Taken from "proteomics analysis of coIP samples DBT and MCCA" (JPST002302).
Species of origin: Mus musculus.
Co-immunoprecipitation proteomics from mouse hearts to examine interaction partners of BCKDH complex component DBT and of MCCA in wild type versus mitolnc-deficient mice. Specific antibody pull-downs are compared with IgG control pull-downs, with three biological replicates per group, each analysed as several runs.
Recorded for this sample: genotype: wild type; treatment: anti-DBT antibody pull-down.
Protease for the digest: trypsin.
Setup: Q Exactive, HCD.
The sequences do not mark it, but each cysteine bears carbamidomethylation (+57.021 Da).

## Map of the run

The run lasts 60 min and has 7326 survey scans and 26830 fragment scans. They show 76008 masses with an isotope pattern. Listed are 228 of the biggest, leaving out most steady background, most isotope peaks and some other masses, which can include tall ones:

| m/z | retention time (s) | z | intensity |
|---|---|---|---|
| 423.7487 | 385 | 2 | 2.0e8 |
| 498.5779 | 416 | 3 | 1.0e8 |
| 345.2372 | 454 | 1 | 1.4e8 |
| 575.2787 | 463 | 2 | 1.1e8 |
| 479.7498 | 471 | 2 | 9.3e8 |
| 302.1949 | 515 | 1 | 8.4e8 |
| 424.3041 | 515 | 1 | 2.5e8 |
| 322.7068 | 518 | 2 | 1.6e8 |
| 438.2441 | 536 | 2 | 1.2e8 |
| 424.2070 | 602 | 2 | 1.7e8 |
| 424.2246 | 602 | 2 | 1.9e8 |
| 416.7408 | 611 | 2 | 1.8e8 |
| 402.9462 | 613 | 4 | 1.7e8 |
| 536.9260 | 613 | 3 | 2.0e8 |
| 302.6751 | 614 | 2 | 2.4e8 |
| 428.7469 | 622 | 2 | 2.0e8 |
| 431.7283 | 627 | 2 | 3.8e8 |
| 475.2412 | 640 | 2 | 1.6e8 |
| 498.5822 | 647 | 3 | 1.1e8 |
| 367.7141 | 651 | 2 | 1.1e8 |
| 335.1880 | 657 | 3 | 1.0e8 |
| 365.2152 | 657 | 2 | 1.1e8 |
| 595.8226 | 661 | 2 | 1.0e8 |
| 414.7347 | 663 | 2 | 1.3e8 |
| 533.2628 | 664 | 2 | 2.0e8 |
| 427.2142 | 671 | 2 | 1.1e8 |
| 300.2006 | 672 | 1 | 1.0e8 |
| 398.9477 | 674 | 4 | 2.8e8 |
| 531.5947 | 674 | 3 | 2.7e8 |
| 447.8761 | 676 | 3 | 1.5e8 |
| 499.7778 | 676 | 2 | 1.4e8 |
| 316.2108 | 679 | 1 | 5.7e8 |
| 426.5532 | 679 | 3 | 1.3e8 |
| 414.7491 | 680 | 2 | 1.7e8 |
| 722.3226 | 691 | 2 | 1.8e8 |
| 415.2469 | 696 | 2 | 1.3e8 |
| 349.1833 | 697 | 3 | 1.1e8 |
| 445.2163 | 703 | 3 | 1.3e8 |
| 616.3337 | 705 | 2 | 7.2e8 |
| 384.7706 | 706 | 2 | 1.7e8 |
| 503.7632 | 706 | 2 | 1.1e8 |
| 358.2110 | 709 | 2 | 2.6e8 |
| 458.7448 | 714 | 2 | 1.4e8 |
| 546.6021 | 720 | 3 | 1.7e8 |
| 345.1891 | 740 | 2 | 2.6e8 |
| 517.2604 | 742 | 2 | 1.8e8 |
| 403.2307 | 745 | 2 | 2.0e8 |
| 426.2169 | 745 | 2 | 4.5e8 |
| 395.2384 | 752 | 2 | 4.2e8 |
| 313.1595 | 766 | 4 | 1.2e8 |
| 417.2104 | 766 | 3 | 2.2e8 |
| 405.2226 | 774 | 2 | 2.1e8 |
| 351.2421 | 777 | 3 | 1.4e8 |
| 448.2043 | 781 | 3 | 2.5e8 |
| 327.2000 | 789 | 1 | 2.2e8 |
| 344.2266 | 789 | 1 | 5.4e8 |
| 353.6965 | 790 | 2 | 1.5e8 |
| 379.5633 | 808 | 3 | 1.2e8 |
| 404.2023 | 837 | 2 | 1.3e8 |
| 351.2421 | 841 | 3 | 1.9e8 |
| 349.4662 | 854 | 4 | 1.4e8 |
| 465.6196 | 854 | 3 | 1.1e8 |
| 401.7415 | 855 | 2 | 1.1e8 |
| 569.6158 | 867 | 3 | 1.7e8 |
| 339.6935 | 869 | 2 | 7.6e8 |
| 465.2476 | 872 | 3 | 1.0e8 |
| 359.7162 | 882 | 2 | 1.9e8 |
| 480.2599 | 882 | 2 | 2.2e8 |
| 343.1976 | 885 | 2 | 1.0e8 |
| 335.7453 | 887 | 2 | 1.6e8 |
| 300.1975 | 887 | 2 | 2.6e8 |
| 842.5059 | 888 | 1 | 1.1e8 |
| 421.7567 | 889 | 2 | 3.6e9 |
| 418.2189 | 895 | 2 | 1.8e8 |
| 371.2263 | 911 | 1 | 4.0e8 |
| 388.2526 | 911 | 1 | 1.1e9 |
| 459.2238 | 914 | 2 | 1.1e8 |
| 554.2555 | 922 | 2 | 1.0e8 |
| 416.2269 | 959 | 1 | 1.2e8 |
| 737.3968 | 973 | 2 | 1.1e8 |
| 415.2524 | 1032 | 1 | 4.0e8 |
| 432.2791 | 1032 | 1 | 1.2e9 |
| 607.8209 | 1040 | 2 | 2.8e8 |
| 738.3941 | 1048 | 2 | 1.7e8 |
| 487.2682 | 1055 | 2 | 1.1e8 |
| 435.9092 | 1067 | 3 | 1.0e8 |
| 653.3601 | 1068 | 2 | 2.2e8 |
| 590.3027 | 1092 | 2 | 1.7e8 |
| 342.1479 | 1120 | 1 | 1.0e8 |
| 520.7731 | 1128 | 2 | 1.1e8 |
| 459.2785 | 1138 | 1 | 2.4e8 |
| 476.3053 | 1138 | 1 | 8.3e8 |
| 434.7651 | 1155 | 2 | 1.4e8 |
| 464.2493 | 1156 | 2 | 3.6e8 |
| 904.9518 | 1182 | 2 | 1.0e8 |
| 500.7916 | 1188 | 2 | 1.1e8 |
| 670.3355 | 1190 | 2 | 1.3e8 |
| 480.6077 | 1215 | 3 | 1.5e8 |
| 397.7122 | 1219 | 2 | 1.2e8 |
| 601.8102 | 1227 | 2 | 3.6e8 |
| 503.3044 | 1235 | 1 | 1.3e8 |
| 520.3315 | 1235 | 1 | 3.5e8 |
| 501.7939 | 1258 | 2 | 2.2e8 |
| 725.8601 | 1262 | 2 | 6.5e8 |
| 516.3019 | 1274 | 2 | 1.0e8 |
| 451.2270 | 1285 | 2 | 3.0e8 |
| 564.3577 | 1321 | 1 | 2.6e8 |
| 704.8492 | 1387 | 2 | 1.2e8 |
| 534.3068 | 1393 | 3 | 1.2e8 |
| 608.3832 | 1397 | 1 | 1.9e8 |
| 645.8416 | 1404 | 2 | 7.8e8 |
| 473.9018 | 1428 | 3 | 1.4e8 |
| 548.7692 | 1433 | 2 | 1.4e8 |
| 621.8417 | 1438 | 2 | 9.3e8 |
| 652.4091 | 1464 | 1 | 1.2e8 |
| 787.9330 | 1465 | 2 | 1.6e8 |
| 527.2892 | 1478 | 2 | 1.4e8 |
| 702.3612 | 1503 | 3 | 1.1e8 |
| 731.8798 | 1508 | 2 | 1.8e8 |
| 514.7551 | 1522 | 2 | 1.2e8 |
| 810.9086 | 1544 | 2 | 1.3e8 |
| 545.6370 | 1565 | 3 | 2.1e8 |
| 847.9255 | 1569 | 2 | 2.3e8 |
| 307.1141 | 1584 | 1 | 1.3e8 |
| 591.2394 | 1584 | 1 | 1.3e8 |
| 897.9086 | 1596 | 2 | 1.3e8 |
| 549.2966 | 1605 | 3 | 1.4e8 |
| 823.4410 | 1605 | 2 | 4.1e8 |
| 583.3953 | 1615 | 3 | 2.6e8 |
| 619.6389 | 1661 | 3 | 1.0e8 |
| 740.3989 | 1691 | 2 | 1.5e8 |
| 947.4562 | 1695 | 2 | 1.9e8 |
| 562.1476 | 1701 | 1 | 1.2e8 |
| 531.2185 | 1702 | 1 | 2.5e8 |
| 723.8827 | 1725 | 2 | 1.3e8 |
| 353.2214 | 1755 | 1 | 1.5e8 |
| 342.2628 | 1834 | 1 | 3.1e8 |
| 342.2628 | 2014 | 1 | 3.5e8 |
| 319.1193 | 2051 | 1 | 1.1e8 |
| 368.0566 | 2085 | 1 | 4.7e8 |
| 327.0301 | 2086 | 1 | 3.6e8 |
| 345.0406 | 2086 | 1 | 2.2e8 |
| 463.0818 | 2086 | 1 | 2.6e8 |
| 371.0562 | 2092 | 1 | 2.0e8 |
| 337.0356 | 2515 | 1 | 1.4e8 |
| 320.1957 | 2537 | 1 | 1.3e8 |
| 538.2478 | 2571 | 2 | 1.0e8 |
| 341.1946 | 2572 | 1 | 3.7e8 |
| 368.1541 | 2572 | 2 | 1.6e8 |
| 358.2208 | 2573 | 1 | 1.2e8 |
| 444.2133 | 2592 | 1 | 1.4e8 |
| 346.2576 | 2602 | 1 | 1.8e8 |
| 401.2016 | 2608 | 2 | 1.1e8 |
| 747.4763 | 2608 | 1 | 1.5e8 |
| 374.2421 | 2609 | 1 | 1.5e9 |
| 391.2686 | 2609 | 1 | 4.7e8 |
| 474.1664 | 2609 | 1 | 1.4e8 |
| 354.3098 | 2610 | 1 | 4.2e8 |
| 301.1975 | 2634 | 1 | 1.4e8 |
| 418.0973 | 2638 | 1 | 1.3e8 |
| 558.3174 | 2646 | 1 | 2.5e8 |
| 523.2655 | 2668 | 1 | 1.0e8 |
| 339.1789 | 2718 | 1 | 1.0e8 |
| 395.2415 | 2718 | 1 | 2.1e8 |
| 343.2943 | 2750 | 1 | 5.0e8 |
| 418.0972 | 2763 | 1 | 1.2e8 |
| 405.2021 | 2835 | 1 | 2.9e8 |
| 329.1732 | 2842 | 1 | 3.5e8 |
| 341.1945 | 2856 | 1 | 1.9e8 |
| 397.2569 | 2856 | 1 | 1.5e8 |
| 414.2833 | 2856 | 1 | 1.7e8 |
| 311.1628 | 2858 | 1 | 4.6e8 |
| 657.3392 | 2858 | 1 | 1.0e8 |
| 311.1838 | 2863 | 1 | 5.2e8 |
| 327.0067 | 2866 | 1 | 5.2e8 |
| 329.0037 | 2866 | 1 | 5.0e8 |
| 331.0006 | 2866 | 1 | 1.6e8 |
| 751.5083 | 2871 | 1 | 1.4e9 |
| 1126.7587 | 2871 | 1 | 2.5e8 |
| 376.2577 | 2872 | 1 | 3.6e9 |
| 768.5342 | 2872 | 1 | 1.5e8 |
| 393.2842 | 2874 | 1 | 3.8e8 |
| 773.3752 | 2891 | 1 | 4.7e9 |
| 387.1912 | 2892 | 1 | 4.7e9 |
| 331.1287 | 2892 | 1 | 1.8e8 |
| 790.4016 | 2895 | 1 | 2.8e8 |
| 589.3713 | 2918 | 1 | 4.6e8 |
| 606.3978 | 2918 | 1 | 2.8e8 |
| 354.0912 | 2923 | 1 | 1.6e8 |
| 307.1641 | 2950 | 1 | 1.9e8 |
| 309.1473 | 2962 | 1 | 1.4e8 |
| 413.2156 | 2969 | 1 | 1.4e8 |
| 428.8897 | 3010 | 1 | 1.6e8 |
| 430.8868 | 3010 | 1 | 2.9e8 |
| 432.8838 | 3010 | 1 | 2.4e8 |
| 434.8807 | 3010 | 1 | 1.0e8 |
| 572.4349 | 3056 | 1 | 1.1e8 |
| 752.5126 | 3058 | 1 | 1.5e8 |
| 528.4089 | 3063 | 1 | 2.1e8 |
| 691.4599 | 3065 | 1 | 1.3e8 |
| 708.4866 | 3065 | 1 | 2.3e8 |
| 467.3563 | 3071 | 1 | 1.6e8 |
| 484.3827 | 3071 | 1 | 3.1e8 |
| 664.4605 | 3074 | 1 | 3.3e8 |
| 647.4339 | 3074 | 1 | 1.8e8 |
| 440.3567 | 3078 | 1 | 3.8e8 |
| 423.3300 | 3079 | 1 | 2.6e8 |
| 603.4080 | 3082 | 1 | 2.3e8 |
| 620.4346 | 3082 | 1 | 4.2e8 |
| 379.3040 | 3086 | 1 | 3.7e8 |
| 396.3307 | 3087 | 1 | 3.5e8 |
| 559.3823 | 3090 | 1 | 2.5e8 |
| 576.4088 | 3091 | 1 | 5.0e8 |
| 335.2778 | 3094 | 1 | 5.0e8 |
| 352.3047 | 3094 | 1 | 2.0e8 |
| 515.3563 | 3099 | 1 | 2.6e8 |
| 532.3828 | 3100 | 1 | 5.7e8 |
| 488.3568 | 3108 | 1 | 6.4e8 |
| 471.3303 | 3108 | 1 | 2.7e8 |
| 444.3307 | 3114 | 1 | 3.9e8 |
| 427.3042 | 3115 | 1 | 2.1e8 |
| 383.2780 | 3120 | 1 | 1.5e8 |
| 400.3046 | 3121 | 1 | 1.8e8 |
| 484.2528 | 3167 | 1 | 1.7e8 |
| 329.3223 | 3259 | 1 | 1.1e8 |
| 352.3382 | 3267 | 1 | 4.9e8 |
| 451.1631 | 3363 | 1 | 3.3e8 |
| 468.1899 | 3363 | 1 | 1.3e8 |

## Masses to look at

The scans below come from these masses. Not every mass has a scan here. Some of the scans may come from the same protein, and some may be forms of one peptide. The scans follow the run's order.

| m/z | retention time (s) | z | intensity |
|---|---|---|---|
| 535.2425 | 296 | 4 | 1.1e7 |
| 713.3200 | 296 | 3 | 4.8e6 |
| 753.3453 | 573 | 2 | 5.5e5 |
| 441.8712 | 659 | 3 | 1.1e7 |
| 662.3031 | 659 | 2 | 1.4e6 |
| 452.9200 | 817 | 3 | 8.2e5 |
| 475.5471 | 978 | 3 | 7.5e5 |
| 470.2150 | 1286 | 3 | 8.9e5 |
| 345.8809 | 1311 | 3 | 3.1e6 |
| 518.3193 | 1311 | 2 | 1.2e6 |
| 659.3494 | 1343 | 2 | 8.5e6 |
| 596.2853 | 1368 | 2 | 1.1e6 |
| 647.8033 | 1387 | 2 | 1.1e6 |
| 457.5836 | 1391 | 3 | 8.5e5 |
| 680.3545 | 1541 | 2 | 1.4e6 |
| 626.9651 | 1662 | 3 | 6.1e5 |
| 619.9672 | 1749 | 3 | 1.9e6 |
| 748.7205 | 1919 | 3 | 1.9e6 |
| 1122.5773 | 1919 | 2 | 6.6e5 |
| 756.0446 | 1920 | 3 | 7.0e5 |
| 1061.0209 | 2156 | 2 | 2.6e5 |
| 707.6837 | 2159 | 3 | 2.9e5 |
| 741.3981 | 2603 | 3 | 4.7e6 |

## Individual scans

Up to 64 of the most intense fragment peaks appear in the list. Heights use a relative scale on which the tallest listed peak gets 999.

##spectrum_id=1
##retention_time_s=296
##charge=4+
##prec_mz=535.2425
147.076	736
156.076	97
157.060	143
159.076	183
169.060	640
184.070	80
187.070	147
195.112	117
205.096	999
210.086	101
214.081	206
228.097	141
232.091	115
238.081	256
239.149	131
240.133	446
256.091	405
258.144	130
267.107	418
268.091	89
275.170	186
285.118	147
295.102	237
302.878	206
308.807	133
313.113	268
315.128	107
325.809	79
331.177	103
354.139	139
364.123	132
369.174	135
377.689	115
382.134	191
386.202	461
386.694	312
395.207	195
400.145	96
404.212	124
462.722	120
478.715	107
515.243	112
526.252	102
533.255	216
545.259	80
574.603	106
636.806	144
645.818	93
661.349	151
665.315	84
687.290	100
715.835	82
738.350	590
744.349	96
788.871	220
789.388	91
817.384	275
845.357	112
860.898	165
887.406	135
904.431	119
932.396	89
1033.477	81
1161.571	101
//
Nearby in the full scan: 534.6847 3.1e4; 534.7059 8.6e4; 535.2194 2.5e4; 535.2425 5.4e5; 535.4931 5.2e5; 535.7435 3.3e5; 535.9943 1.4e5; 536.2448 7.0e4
Suggested sequence: EGSGSSGTGEQKEDQKEEKQ 0.99
From: Stress-70 protein, mitochondrial (Hspa9, P38647)
Matched peaks: [(147.076, "y1"), (159.076, "a2"), (169.060, "b2-H2O"), (187.070, "b2"), (214.081, "SGS-H2O internal"), (232.091, "SGS internal"), (256.091, "b3-H2O"), (258.144, "y2-NH3"), (275.170, "y2"), (313.113, "b4-H2O"), (315.128, "GEQ internal"), (331.177, "y5^2"), (386.202, "y3-H2O"), (386.694, "y6-NH3^2"), (395.207, "y6^2"), (400.145, "b5-H2O"), (404.212, "y3"), (515.243, "y4-H2O"), (526.252, "y13^3"), (533.255, "y4"), (545.259, "y14^3"), (636.806, "y10-NH3^2"), (661.349, "y5"), (738.350, "y12^2"), (788.871, "y13^2"), (817.384, "y14^2"), (860.898, "y15^2"), (887.406, "y7-NH3"), (904.431, "y7"), (932.396, "b18^2"), (1033.477, "y8"), (1161.571, "y9")]

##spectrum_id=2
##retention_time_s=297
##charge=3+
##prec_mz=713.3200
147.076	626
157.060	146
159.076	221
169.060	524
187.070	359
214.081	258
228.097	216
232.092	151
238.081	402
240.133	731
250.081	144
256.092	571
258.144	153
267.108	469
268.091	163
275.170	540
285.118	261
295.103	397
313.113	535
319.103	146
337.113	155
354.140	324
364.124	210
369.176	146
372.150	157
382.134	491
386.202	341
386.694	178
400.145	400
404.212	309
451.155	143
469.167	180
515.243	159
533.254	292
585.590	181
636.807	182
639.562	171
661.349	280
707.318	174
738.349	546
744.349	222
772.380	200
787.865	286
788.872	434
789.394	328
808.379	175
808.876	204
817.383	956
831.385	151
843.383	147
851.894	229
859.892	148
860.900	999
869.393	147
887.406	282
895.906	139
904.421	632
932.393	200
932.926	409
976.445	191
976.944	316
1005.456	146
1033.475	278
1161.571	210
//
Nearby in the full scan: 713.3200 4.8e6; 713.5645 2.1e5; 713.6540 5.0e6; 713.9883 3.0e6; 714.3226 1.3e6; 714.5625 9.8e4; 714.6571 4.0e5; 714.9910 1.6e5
The same neutral mass as scan 1, in a different charge state and at about the same time. The peaks in common include that scan's y4, y5, y8, y9, y12^2, y13^2, y14^2 and y15^2.
Suggested sequence: EGSGSSGTGEQKEDQKEEKQ 0.99
From: Stress-70 protein, mitochondrial (Hspa9, P38647)
Matched peaks: [(147.076, "y1"), (159.076, "a2"), (169.060, "b2-H2O"), (187.070, "b2"), (214.081, "SGS-H2O internal"), (232.092, "SGS internal"), (256.092, "b3-H2O"), (258.144, "y2-NH3"), (275.170, "y2"), (313.113, "b4-H2O"), (386.202, "y3-H2O"), (386.694, "y6-NH3^2"), (400.145, "b5-H2O"), (404.212, "y3"), (515.243, "y4-H2O"), (533.254, "y4"), (636.807, "y10-NH3^2"), (661.349, "y5"), (707.318, "prec-H2O^3"), (738.349, "y12^2"), (772.380, "y6-NH3"), (788.872, "y13^2"), (808.379, "y14-H2O^2"), (808.876, "y14-NH3^2"), (817.383, "y14^2"), (851.894, "y15-H2O^2"), (860.900, "y15^2"), (887.406, "y7-NH3"), (895.906, "y16-NH3^2"), (932.393, "b18^2"), (932.926, "y17^2"), (976.445, "y18^2"), (976.944, "y18^2+i"), (1033.475, "y8"), (1161.571, "y9")]

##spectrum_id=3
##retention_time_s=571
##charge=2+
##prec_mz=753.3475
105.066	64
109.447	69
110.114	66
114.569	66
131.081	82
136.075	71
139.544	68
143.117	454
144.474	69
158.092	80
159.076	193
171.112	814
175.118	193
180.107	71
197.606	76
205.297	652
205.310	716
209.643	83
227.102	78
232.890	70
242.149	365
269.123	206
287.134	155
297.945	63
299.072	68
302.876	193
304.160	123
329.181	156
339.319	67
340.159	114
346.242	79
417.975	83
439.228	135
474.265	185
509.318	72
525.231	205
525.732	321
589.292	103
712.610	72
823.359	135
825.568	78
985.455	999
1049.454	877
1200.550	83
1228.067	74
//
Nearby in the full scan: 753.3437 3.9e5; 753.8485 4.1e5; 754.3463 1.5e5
Suggested sequence: AVASQPESM[+15.9949]DAVER 0.99
From: 4'-phosphopantetheine phosphatase (Pank4, Q80YV4)
Matched peaks: [(131.081, "AS-CO internal"), (143.117, "a2"), (158.092, "y1-NH3"), (159.076, "AS internal"), (171.112, "b2"), (175.118, "y1"), (227.102, "PE internal"), (242.149, "b3"), (287.134, "y2-NH3"), (304.160, "y2"), (329.181, "b4"), (439.228, "b5-H2O"), (474.265, "y4"), (525.231, "y9^2"), (589.292, "y5"), (823.359, "y7"), (985.455, "y9-CH4SO"), (1049.454, "y9"), (1200.550, "y11-CH4SO")]

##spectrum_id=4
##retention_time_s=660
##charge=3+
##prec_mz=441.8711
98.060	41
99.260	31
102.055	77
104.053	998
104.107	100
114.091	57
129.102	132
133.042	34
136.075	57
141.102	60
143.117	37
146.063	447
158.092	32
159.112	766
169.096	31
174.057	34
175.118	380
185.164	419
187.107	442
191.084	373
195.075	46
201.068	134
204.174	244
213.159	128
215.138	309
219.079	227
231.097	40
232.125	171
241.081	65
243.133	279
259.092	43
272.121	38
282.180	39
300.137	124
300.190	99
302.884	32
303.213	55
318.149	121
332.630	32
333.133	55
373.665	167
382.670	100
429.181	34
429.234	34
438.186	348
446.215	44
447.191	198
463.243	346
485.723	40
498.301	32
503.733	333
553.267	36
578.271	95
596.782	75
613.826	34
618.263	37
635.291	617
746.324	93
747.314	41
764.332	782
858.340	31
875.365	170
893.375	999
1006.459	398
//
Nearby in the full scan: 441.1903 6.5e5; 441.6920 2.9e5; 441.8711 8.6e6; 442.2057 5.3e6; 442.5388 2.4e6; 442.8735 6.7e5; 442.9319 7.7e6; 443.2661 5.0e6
Suggested sequence: MSVIEEGDCKR 0.99
From: Glycogen phosphorylase, brain form (Pygb, Q8CI94)
Matched peaks: [(102.055, "Imm-E"), (104.053, "Imm-M"), (133.042, "Imm-C(cam)"), (158.092, "y1-NH3"), (159.112, "SV-CO internal"), (169.096, "SV-H2O internal"), (175.118, "y1"), (185.164, "VI-CO internal"), (187.107, "SV internal"), (191.084, "a2"), (201.068, "b2-H2O"), (213.159, "VI internal"), (215.138, "IE-CO internal"), (219.079, "b2"), (231.097, "EE-CO internal"), (232.125, "y3^2"), (241.081, "EE-H2O internal"), (243.133, "IE internal"), (259.092, "EE internal"), (282.180, "SVI-H2O internal"), (300.137, "b3-H2O"), (300.190, "SVI internal"), (303.213, "y2"), (318.149, "b3"), (373.665, "y6-H2O^2"), (382.670, "y6^2"), (429.234, "SVIE internal"), (438.186, "y7-H2O^2"), (446.215, "y3-NH3"), (447.191, "y7^2"), (463.243, "y3"), (503.733, "y8^2"), (553.267, "y9^2"), (578.271, "y4"), (596.782, "y10^2"), (618.263, "y5-NH3"), (635.291, "y5"), (746.324, "y6-H2O"), (764.332, "y6"), (875.365, "y7-H2O"), (893.375, "y7"), (1006.459, "y8")]

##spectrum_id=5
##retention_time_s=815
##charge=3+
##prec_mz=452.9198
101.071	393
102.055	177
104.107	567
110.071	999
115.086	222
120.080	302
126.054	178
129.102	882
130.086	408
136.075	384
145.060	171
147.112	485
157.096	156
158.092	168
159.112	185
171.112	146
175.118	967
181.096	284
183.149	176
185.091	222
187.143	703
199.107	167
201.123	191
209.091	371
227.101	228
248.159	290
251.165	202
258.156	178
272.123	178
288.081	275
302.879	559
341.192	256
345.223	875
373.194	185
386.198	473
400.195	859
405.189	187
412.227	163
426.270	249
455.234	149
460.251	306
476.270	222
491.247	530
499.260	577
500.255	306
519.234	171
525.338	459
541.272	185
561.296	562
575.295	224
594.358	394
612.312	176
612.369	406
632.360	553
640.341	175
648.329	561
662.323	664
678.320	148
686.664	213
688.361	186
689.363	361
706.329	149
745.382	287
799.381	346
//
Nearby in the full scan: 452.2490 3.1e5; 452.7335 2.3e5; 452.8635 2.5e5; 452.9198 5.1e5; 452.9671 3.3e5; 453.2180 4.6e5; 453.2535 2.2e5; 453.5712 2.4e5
Suggested sequence: KPLSVSPSTDGLR 0.99
From: Isoform 2 of Sorbin and SH3 domain-containing protein 2 (Sorbs2, Q3UTJ2-2) (or a close relative)
Matched peaks: [(158.092, "y1-NH3"), (175.118, "y1"), (272.123, "SPS internal"), (345.223, "y3"), (373.194, "y7^2"), (426.270, "b4"), (460.251, "y4"), (525.338, "b5"), (561.296, "y5"), (594.358, "b6-H2O"), (612.369, "b6"), (648.329, "y6"), (745.382, "y7")]

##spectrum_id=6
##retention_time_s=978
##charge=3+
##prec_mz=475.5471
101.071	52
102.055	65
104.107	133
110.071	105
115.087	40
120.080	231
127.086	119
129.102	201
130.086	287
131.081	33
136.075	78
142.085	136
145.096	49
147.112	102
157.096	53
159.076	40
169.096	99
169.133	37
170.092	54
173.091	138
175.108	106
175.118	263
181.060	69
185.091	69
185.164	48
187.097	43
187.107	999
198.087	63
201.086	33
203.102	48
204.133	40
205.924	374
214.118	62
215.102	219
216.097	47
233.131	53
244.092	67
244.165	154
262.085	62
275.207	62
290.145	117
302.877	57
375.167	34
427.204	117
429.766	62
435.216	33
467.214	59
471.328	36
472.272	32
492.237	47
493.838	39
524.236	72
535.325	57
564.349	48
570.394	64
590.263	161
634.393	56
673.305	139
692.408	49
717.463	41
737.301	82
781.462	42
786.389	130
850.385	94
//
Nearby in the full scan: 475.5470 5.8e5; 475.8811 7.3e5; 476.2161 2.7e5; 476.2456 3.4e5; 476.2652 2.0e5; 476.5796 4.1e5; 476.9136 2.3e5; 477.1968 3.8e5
Suggested sequence: DVVNM[+15.9949]LM[+15.9949]YHDR 0.99
From: Glycogen phosphorylase, brain form (Pygb, Q8CI94)
Matched peaks: [(110.071, "Imm-H"), (136.075, "Imm-Y"), (175.118, "y1"), (187.107, "a2"), (215.102, "b2"), (290.145, "y2"), (375.167, "NM[+15.9949]L internal"), (427.204, "y3"), (590.263, "y4"), (673.305, "y5-CH4SO"), (737.301, "y5"), (786.389, "y6-CH4SO"), (850.385, "y6")]

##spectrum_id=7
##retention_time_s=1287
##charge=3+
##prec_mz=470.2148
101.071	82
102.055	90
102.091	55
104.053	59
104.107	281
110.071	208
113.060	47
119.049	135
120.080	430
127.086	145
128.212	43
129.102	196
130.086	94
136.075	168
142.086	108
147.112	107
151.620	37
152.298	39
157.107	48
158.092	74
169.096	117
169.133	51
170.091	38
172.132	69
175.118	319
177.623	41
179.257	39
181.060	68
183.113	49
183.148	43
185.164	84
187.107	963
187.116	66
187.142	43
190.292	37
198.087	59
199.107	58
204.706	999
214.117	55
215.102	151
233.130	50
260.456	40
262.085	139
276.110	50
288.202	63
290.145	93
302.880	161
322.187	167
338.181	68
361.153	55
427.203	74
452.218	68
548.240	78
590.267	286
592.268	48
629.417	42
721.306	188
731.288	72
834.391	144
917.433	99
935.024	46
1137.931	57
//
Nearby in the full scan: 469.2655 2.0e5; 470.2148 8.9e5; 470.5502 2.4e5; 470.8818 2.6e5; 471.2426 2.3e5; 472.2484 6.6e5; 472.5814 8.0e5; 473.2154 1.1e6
Against scan 6, the neutral mass is about 16.00 Da lighter. The peaks in common include that scan's b2, y1, y2, y3 and y4. Shifted by that mass: scan 6's y5 to 721.306, y6 to 834.391.
Suggested sequence: DVVNM[+15.9949]LMYHDR 0.99
From: Glycogen phosphorylase, brain form (Pygb, Q8CI94)
Matched peaks: [(104.053, "Imm-M"), (110.071, "Imm-H"), (136.075, "Imm-Y"), (157.107, "y1-H2O"), (158.092, "y1-NH3"), (175.118, "y1"), (187.107, "a2"), (215.102, "b2"), (290.145, "y2"), (361.153, "y5^2"), (427.203, "y3"), (548.240, "y8^2"), (590.267, "y4"), (721.306, "y5"), (834.391, "y6"), (917.433, "y7-CH4SO")]

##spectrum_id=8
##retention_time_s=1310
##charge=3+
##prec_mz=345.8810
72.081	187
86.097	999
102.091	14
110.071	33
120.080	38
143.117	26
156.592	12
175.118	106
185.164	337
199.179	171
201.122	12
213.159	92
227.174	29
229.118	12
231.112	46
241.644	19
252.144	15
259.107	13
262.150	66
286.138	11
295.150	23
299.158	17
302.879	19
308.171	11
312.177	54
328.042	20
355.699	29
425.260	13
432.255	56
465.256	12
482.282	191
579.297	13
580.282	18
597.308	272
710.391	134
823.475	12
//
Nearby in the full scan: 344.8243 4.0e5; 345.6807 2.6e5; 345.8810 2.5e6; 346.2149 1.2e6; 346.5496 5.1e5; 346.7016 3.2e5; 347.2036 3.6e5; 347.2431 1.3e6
Suggested sequence: LVLLDGIHR 0.99
From: von Willebrand factor A domain-containing protein 8 (Vwa8, Q8CC88)
Matched peaks: [(72.081, "Imm-V"), (86.097, "Imm-L/I"), (110.071, "Imm-H"), (156.592, "y2^2"), (175.118, "y1"), (185.164, "a2"), (199.179, "LL-CO internal"), (201.122, "LD-CO internal"), (213.159, "b2"), (227.174, "LL internal"), (229.118, "LD internal"), (241.644, "y4^2"), (286.138, "LDG internal"), (295.150, "y2-NH3"), (299.158, "y5^2"), (308.171, "GIH internal"), (312.177, "y2"), (355.699, "y6^2"), (425.260, "y3"), (465.256, "y4-NH3"), (482.282, "y4"), (579.297, "y5-H2O"), (580.282, "y5-NH3"), (597.308, "y5"), (710.391, "y6"), (823.475, "y7")]

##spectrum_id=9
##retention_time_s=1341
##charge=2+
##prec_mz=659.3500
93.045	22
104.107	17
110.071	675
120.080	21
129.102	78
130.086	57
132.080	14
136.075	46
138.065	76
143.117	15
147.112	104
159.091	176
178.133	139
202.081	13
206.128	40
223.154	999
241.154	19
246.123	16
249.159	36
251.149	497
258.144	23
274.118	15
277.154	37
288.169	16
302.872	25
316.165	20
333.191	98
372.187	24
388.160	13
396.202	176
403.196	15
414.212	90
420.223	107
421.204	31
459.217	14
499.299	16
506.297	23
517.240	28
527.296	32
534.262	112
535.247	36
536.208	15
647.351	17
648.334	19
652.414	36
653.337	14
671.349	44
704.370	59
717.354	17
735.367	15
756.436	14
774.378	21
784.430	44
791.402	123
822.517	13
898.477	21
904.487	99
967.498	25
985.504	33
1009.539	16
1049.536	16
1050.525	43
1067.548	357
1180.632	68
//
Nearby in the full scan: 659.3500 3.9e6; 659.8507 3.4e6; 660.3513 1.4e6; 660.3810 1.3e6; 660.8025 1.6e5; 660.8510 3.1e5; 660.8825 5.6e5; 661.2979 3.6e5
Suggested sequence: HIYLSGINSWK 0.99
From: Carnitine O-palmitoyltransferase 1, muscle isoform (Cpt1b, Q924X2)
Matched peaks: [(110.071, "Imm-H"), (129.102, "y1-H2O"), (130.086, "y1-NH3"), (136.075, "Imm-Y"), (147.112, "y1"), (159.091, "Imm-W"), (202.081, "NS internal"), (223.154, "a2"), (246.123, "SW-CO internal"), (249.159, "IY-CO internal"), (251.149, "b2"), (258.144, "LSG internal"), (274.118, "SW internal"), (277.154, "IY internal"), (316.165, "y2-NH3"), (333.191, "y2"), (372.187, "SGIN internal"), (388.160, "NSW internal"), (396.202, "y7^2"), (403.196, "y3-NH3"), (414.212, "b3"), (420.223, "y3"), (421.204, "YLSG internal"), (499.299, "a4"), (517.240, "y4-NH3"), (527.296, "b4"), (534.262, "y4"), (647.351, "y5"), (653.337, "b6-H2O"), (671.349, "b6"), (704.370, "y6"), (756.436, "a7"), (774.378, "y7-NH3"), (784.430, "b7"), (791.402, "y7"), (898.477, "b8"), (904.487, "y8"), (967.498, "b9-H2O"), (985.504, "b9"), (1049.536, "y9-H2O"), (1050.525, "y9-NH3"), (1067.548, "y9"), (1180.632, "y10")]

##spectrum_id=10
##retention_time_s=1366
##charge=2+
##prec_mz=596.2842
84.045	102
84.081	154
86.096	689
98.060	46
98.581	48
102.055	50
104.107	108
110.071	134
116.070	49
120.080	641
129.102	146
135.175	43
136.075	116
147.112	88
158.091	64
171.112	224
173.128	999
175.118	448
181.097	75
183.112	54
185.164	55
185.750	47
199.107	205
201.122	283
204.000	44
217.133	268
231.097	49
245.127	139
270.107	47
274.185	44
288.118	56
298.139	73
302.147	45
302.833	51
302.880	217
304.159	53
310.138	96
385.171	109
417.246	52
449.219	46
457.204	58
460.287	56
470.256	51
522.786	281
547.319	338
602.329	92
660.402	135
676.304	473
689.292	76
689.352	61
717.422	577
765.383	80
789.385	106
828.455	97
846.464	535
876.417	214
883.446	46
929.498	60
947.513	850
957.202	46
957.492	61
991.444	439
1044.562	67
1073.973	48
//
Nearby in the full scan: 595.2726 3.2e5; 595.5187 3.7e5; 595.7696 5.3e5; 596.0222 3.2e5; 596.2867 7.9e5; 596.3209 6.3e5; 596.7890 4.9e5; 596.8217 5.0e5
Suggested sequence: SLDSLGWEER 0.99
From: 4'-phosphopantetheine phosphatase (Pank4, Q80YV4)
Matched peaks: [(84.045, "Imm-E-H2O"), (86.096, "Imm-L/I"), (102.055, "Imm-E"), (158.091, "y1-NH3"), (173.128, "a2"), (175.118, "y1"), (183.112, "b2-H2O"), (201.122, "b2"), (298.139, "b3-H2O"), (304.159, "y2"), (385.171, "b4-H2O"), (676.304, "y5"), (789.385, "y6"), (876.417, "y7"), (991.444, "y8")]
Likely also present: FPTEGLSSVVR [z=2] - b2 245.127, y2 274.185, y4 460.287, y5 547.319, y6 660.402, y7 717.422, y8 846.464, y9 947.513, y10 1044.562

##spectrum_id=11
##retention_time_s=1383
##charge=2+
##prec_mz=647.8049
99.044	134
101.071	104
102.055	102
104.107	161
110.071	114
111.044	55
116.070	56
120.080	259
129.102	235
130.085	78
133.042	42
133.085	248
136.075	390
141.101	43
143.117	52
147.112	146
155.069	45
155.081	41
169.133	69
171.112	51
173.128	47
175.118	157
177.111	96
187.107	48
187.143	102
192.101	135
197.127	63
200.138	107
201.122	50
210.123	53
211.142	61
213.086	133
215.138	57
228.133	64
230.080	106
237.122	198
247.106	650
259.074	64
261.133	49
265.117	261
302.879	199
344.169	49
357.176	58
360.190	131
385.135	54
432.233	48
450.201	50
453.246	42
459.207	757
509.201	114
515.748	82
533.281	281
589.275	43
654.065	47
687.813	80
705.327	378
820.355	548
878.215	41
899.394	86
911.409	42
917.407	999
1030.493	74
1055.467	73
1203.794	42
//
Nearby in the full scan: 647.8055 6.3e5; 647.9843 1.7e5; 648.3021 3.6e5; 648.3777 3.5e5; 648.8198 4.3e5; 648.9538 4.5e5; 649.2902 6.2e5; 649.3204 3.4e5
Suggested sequence: YTLPN[+0.9840]GDTAWR 0.99
From: von Willebrand factor A domain-containing protein 8 (Vwa8, Q8CC88)
Matched peaks: [(136.075, "Imm-Y"), (175.118, "y1"), (187.143, "TL-CO internal"), (197.127, "TL-H2O internal"), (211.142, "LP internal"), (213.086, "PN[+0.9840] internal"), (215.138, "TL internal"), (237.122, "a2"), (247.106, "b2-H2O"), (265.117, "b2"), (344.169, "y2-NH3"), (360.190, "b3-H2O"), (385.135, "PN[+0.9840]GD internal"), (432.233, "y3"), (450.201, "y8-H2O^2"), (459.207, "y8^2"), (515.748, "y9^2"), (533.281, "y4"), (705.327, "y6"), (820.355, "y7"), (899.394, "y8-H2O"), (917.407, "y8"), (1030.493, "y9")]

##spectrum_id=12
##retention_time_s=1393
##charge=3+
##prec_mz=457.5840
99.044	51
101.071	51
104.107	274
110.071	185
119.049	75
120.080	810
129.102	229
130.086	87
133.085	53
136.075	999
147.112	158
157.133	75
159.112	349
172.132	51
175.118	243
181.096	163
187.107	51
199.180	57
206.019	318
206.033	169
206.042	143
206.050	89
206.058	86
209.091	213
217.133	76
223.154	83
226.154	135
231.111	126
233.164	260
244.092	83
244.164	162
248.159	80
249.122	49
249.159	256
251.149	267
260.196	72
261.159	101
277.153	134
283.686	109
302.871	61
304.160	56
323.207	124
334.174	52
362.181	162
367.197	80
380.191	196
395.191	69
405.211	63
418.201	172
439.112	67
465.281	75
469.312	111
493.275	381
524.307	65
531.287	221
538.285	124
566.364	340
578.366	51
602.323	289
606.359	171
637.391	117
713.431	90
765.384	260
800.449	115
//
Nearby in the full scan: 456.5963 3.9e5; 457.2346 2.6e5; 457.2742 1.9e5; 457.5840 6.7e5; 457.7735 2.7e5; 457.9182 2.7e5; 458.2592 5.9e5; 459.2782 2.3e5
Suggested sequence: HLEIIYAINQ[+0.9840]R 0.98
From: Glycogen phosphorylase, brain form (Pygb, Q8CI94)
Matched peaks: [(110.071, "Imm-H"), (136.075, "Imm-Y"), (175.118, "y1"), (223.154, "a2"), (251.149, "b2"), (304.160, "y2"), (362.181, "b3-H2O"), (380.191, "b3"), (418.201, "y3"), (465.281, "a4"), (493.275, "b4"), (531.287, "y4"), (578.366, "a5"), (602.323, "y5"), (606.359, "b5"), (765.384, "y6")]

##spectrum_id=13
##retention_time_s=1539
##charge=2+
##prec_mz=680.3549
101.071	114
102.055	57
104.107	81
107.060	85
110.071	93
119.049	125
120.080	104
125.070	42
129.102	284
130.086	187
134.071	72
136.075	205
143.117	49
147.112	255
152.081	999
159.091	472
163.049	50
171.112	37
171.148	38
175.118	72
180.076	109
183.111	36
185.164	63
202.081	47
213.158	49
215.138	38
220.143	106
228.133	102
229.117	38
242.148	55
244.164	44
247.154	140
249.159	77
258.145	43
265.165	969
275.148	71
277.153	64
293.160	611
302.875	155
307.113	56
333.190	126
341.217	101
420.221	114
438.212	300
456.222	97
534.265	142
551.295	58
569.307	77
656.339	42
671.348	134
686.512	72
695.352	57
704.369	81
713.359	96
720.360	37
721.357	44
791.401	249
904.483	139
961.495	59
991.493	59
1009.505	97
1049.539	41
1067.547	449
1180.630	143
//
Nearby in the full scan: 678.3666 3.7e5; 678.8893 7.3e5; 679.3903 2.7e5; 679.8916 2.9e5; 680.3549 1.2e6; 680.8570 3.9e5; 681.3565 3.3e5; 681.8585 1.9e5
Compared with scan 9, this peptide measures about 42.01 Da heavier. Shared peaks include scan 9's y2, y3, y4, y6, y7, y8, y9 and y10. Moved by the same mass: scan 9's b2 to 293.160, b3 to 456.222, b4 to 569.307, b6 to 713.359.
Suggested sequence: [+42.0106]-HIYLSGINSWK 0.70 / something unlisted 0.30
From: Carnitine O-palmitoyltransferase 1, muscle isoform (Cpt1b, Q924X2), if the peptide is right
Matched peaks: [(110.071, "Imm-H"), (129.102, "y1-H2O"), (130.086, "y1-NH3"), (136.075, "Imm-Y"), (143.117, "GI-CO internal"), (147.112, "y1"), (152.081, "a1"), (159.091, "Imm-W"), (171.112, "GI internal"), (180.076, "b1"), (202.081, "NS internal"), (228.133, "IN internal"), (249.159, "IY-CO internal"), (258.145, "LSG internal"), (265.165, "a2"), (275.148, "b2-H2O"), (277.153, "IY internal"), (293.160, "b2"), (333.190, "y2"), (420.221, "y3"), (438.212, "b3-H2O"), (456.222, "b3"), (534.265, "y4"), (551.295, "b4-H2O"), (569.307, "b4"), (656.339, "b5"), (671.348, "prec-H2O^2"), (695.352, "b6-H2O"), (704.369, "y6"), (713.359, "b6"), (791.401, "y7"), (904.483, "y8"), (1009.505, "b9-H2O"), (1049.539, "y9-H2O"), (1067.547, "y9"), (1180.630, "y10")]

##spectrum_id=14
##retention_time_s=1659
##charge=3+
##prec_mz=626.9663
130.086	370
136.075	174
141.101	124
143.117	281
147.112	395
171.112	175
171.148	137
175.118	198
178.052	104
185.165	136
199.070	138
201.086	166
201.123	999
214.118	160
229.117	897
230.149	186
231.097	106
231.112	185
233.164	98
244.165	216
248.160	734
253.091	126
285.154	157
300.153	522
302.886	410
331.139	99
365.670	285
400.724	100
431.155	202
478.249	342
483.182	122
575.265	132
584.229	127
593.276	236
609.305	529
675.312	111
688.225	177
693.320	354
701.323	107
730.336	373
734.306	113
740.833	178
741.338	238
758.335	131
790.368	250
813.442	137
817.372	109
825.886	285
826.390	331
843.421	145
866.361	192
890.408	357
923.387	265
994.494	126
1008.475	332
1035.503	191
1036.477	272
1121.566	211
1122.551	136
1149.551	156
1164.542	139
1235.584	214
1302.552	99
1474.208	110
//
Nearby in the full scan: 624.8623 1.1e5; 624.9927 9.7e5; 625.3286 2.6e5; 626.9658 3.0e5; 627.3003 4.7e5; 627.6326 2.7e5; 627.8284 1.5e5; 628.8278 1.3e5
Suggested sequence: VEAVNMAEGIIHDTETK and a sodium ion in place of a proton (+21.982 Da), position not fixed by the fragments 0.90
From: Stress-70 protein, mitochondrial (Hspa9, P38647)
Matched peaks: [(130.086, "y1-NH3"), (143.117, "AV-CO internal"), (147.112, "y1"), (171.112, "AV internal"), (201.086, "EA internal"), (201.123, "a2"), (214.118, "VN internal"), (229.117, "b2"), (230.149, "y2-H2O"), (231.097, "TE internal"), (231.112, "y4-NH3^2"), (248.160, "y2"), (253.091, "HD internal"), (285.154, "AVN internal"), (300.153, "b3"), (365.670, "y6^2"), (478.249, "y4"), (483.182, "HDTE internal"), (575.265, "y5-H2O"), (593.276, "y5"), (701.323, "b13^2"), (730.336, "y6"), (740.833, "y13^2"), (741.338, "y13^2+i"), (790.368, "y14^2"), (817.372, "y15-NH3^2"), (825.886, "y15^2"), (826.390, "y7-NH3"), (843.421, "y7"), (866.361, "b8"), (890.408, "y16^2"), (923.387, "b9"), (1008.475, "a10"), (1036.477, "b10"), (1121.566, "a11"), (1149.551, "b11"), (1164.542, "y10"), (1235.584, "y11")]

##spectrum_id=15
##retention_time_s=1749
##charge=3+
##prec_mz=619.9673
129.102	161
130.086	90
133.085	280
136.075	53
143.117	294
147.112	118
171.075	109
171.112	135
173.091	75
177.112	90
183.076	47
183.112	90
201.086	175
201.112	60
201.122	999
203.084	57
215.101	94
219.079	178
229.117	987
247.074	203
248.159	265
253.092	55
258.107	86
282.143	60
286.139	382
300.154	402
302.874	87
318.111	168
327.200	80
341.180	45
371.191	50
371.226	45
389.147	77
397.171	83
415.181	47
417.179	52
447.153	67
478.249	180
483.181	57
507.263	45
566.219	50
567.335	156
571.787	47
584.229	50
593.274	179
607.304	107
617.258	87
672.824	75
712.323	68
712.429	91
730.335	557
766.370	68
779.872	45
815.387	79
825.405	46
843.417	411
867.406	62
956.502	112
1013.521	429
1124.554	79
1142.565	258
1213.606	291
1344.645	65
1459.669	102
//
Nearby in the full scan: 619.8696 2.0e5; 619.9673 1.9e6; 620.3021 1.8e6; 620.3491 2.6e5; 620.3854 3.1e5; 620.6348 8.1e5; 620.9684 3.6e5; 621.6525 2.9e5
Against scan 14, the neutral mass is about 21.00 Da lighter. Shared peaks include scan 14's b2, b3, y1, y2, y4, y5, y6 and y7. Shifted by that mass, divided by the ion's charge: scan 14's y14^2 to 779.872, y15^2 to 815.387.
Suggested sequence: VEAVN[+0.9840]MAEGIIHDTETK 0.99
From: Stress-70 protein, mitochondrial (Hspa9, P38647)
Matched peaks: [(129.102, "y1-H2O"), (130.086, "y1-NH3"), (143.117, "AV-CO internal"), (147.112, "y1"), (171.112, "AV internal"), (173.091, "EA-CO internal"), (183.076, "EA-H2O internal"), (201.086, "EA internal"), (201.122, "a2"), (203.084, "MA internal"), (215.101, "VN[+0.9840] internal"), (219.079, "N[+0.9840]M-CO internal"), (229.117, "b2"), (247.074, "N[+0.9840]M internal"), (248.159, "y2"), (253.092, "HD internal"), (258.107, "AEG internal"), (282.143, "b3-H2O"), (286.139, "AVN[+0.9840] internal"), (300.154, "b3"), (318.111, "N[+0.9840]MA internal"), (371.191, "AEGI internal"), (389.147, "MAEG internal"), (415.181, "EAVN[+0.9840] internal"), (417.179, "AVN[+0.9840]M internal"), (447.153, "N[+0.9840]MAE internal"), (478.249, "y4"), (483.181, "HDTE internal"), (507.263, "y9^2"), (571.787, "y10^2"), (593.274, "y5"), (607.304, "y11^2"), (672.824, "y12^2"), (712.323, "y6-H2O"), (730.335, "y6"), (779.872, "y14^2"), (815.387, "y15^2"), (825.405, "y7-H2O"), (843.417, "y7"), (956.502, "y8"), (1013.521, "y9"), (1124.554, "y10-H2O"), (1142.565, "y10"), (1213.606, "y11"), (1344.645, "y12"), (1459.669, "y13")]

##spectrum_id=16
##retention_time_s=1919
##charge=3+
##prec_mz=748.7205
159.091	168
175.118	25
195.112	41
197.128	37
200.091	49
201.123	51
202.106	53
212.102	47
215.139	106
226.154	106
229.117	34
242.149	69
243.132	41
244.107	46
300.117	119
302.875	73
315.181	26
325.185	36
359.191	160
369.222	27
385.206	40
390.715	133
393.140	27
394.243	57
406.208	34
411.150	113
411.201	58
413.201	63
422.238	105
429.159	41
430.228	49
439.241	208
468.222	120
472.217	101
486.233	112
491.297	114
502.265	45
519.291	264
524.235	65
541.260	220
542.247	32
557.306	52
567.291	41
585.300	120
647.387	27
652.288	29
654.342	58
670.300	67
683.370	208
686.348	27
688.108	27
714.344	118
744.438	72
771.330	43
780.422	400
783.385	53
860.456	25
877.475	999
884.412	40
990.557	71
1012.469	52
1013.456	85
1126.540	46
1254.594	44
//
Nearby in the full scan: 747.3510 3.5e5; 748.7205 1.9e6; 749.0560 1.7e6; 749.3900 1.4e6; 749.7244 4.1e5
Suggested sequence: EIWGVEPSDLQIPPPNLPKD 0.99
From: Glycogen phosphorylase, brain form (Pygb, Q8CI94)
Matched peaks: [(159.091, "Imm-W"), (195.112, "PP internal"), (201.123, "VE-CO internal"), (212.102, "PN internal"), (215.139, "a2"), (226.154, "PK internal"), (229.117, "VE internal"), (242.149, "LQ internal"), (243.132, "b2"), (244.107, "WG internal"), (300.117, "PSD internal"), (325.185, "PNL internal"), (359.191, "y3"), (390.715, "y7^2"), (406.208, "PPPN internal"), (411.201, "b3-H2O"), (413.201, "VEPS internal"), (422.238, "PPNL internal"), (429.159, "EPSD internal"), (439.241, "y8^2"), (468.222, "b4-H2O"), (472.217, "WGVE internal"), (486.233, "b4"), (519.291, "PPPNL internal"), (541.260, "PSDLQ internal"), (557.306, "a5"), (567.291, "b5-H2O"), (585.300, "b5"), (647.387, "PPNLPK internal"), (654.342, "PSDLQI internal"), (683.370, "y6"), (686.348, "a6"), (714.344, "b6"), (780.422, "y7"), (860.456, "y8-NH3"), (877.475, "y8"), (990.557, "y9"), (1013.456, "b9"), (1126.540, "b10"), (1254.594, "b11")]

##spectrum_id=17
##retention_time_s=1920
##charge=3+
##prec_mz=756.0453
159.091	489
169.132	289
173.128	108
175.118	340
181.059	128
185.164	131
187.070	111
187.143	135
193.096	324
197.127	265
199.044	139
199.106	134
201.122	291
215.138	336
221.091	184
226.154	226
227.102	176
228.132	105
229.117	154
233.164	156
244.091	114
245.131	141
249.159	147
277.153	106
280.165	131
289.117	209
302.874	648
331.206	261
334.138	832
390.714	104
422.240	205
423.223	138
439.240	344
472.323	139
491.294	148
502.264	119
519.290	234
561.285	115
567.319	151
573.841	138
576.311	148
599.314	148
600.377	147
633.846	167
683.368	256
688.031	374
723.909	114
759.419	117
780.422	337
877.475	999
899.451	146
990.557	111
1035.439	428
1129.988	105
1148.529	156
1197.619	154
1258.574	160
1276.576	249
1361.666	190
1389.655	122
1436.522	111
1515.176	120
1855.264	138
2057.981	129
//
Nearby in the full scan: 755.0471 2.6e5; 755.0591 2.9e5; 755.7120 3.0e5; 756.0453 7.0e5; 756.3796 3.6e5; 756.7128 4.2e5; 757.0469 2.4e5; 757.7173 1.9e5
Suggested sequence: EIWGVEPSDLQIPPPNLPKD and a sodium ion in place of a proton (+21.982 Da), position not fixed by the fragments 0.40 / something unlisted 0.60
From: Glycogen phosphorylase, brain form (Pygb, Q8CI94), if the peptide is right
Matched peaks: [(159.091, "Imm-W"), (215.138, "a2"), (390.714, "y7^2"), (422.240, "PPNL internal"), (439.240, "y8^2"), (519.290, "PPPNL internal"), (683.368, "y6"), (780.422, "y7"), (877.475, "y8"), (990.557, "y9"), (1035.439, "b9"), (1258.574, "b11-H2O"), (1276.576, "b11"), (1361.666, "a12"), (1389.655, "b12")]

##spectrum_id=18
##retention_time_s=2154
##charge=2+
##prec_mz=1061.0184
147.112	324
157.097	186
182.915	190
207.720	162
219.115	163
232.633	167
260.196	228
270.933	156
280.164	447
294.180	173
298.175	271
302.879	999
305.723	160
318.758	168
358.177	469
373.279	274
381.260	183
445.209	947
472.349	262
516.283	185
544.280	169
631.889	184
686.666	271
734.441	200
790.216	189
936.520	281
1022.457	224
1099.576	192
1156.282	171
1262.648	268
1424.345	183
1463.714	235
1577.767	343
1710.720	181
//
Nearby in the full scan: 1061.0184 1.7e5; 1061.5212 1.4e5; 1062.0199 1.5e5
Suggested sequence: SPLM[+15.9949]VNSNYYAMDFVLIK 0.99
From: Carnitine O-palmitoyltransferase 1, muscle isoform (Cpt1b, Q924X2)
Matched peaks: [(147.112, "y1"), (157.097, "a2"), (260.196, "y2"), (280.164, "b3-H2O"), (298.175, "b3"), (358.177, "PLM[+15.9949] internal"), (373.279, "y3"), (445.209, "b4"), (472.349, "y4"), (516.283, "a5"), (544.280, "b5"), (734.441, "y6"), (936.520, "y8"), (1022.457, "b9"), (1099.576, "y9"), (1262.648, "y10"), (1463.714, "y12"), (1577.767, "y13")]

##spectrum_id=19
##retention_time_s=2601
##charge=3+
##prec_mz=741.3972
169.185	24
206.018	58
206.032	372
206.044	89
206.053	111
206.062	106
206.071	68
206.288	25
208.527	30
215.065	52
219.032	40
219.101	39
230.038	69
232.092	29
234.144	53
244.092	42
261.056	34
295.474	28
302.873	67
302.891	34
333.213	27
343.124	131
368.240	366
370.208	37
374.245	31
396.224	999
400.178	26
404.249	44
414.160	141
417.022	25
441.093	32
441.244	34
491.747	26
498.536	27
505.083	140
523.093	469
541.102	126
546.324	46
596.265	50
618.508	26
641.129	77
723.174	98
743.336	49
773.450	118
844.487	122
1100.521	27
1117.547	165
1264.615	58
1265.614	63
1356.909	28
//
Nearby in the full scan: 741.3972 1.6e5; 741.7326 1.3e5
Suggested sequence: TVQGERWKTTPYQVAAGISK isolated at M+2 0.55 / something unlisted 0.45
From: Threonine--tRNA ligase 2, cytoplasmic (Tars3, Q8BLY2), if the peptide is right
Matched peaks: [(234.144, "y2"), (404.249, "y4"), (546.324, "y6"), (773.450, "y8")]

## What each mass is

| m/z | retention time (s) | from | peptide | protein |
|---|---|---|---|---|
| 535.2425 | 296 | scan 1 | EGSGSSGTGEQKEDQKEEKQ | Hspa9 |
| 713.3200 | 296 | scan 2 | EGSGSSGTGEQKEDQKEEKQ | Hspa9 |
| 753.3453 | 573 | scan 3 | AVASQPESM[+15.9949]DAVER | Pank4 |
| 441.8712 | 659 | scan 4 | MSVIEEGDCKR | Pygb |
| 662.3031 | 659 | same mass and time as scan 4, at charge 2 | MSVIEEGDCKR | Pygb |
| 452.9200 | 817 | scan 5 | KPLSVSPSTDGLR | Sorbs2 (or a close relative) |
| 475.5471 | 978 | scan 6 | DVVNM[+15.9949]LM[+15.9949]YHDR | Pygb |
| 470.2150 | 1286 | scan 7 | DVVNM[+15.9949]LMYHDR | Pygb |
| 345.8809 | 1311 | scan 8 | LVLLDGIHR | Vwa8 |
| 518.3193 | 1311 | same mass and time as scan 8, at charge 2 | LVLLDGIHR | Vwa8 |
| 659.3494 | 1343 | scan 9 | HIYLSGINSWK | Cpt1b |
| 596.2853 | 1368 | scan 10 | SLDSLGWEER | Pank4 |
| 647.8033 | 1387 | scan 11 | YTLPN[+0.9840]GDTAWR | Vwa8 |
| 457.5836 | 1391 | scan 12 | HLEIIYAINQ[+0.9840]R | Pygb |
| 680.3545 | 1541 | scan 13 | [+42.0106]-HIYLSGINSWK (uncertain) | Cpt1b, if the peptide is right |
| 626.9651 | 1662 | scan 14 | VEAVNMAEGIIHDTETK + a sodium ion in place of a proton (+21.982 Da) (site open) | Hspa9 |
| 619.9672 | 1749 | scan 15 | VEAVN[+0.9840]MAEGIIHDTETK | Hspa9 |
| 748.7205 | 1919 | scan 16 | EIWGVEPSDLQIPPPNLPKD | Pygb |
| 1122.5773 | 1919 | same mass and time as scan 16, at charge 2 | EIWGVEPSDLQIPPPNLPKD | Pygb |
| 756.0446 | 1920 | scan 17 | EIWGVEPSDLQIPPPNLPKD with a sodium ion in place of a proton (+21.982 Da); the site is not settled (only a guess) | Pygb, if the peptide is right |
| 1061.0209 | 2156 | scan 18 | SPLM[+15.9949]VNSNYYAMDFVLIK | Cpt1b |
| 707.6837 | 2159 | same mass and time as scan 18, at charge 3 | SPLM[+15.9949]VNSNYYAMDFVLIK | Cpt1b |
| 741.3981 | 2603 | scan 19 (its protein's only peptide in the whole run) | TVQGERWKTTPYQVAAGISK isolated at M+2 (uncertain) | Tars3, if the peptide is right (rests on one peptide) |

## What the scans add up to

- Scans 1, 2, 14 and 15: 2 peptides of Stress-70 protein, mitochondrial (Hspa9, P38647). These scans cover residues 579-595 and 660-679 of its 679 residues.
- Scans 3 and 10: 2 peptides of 4'-phosphopantetheine phosphatase (Pank4, Q80YV4). These scans cover residues 463-476 and 544-553 of its 820 residues.
- Scans 4, 6, 7, 12 and 16: 4 peptides of Glycogen phosphorylase, brain form (Pygb, Q8CI94). These scans cover residues 400-410, 429-439, 761-771 and 824-843 of its 843 residues. Scan 17 may belong here too.
- Scans 8 and 11: 2 peptides of von Willebrand factor A domain-containing protein 8 (Vwa8, Q8CC88). These scans cover residues 486-496 and 509-517 of its 1905 residues.
- Scans 9 and 18: 2 peptides of Carnitine O-palmitoyltransferase 1, muscle isoform (Cpt1b, Q924X2). These scans cover residues 30-40 and 248-265 of its 772 residues. Scan 13 may belong here too.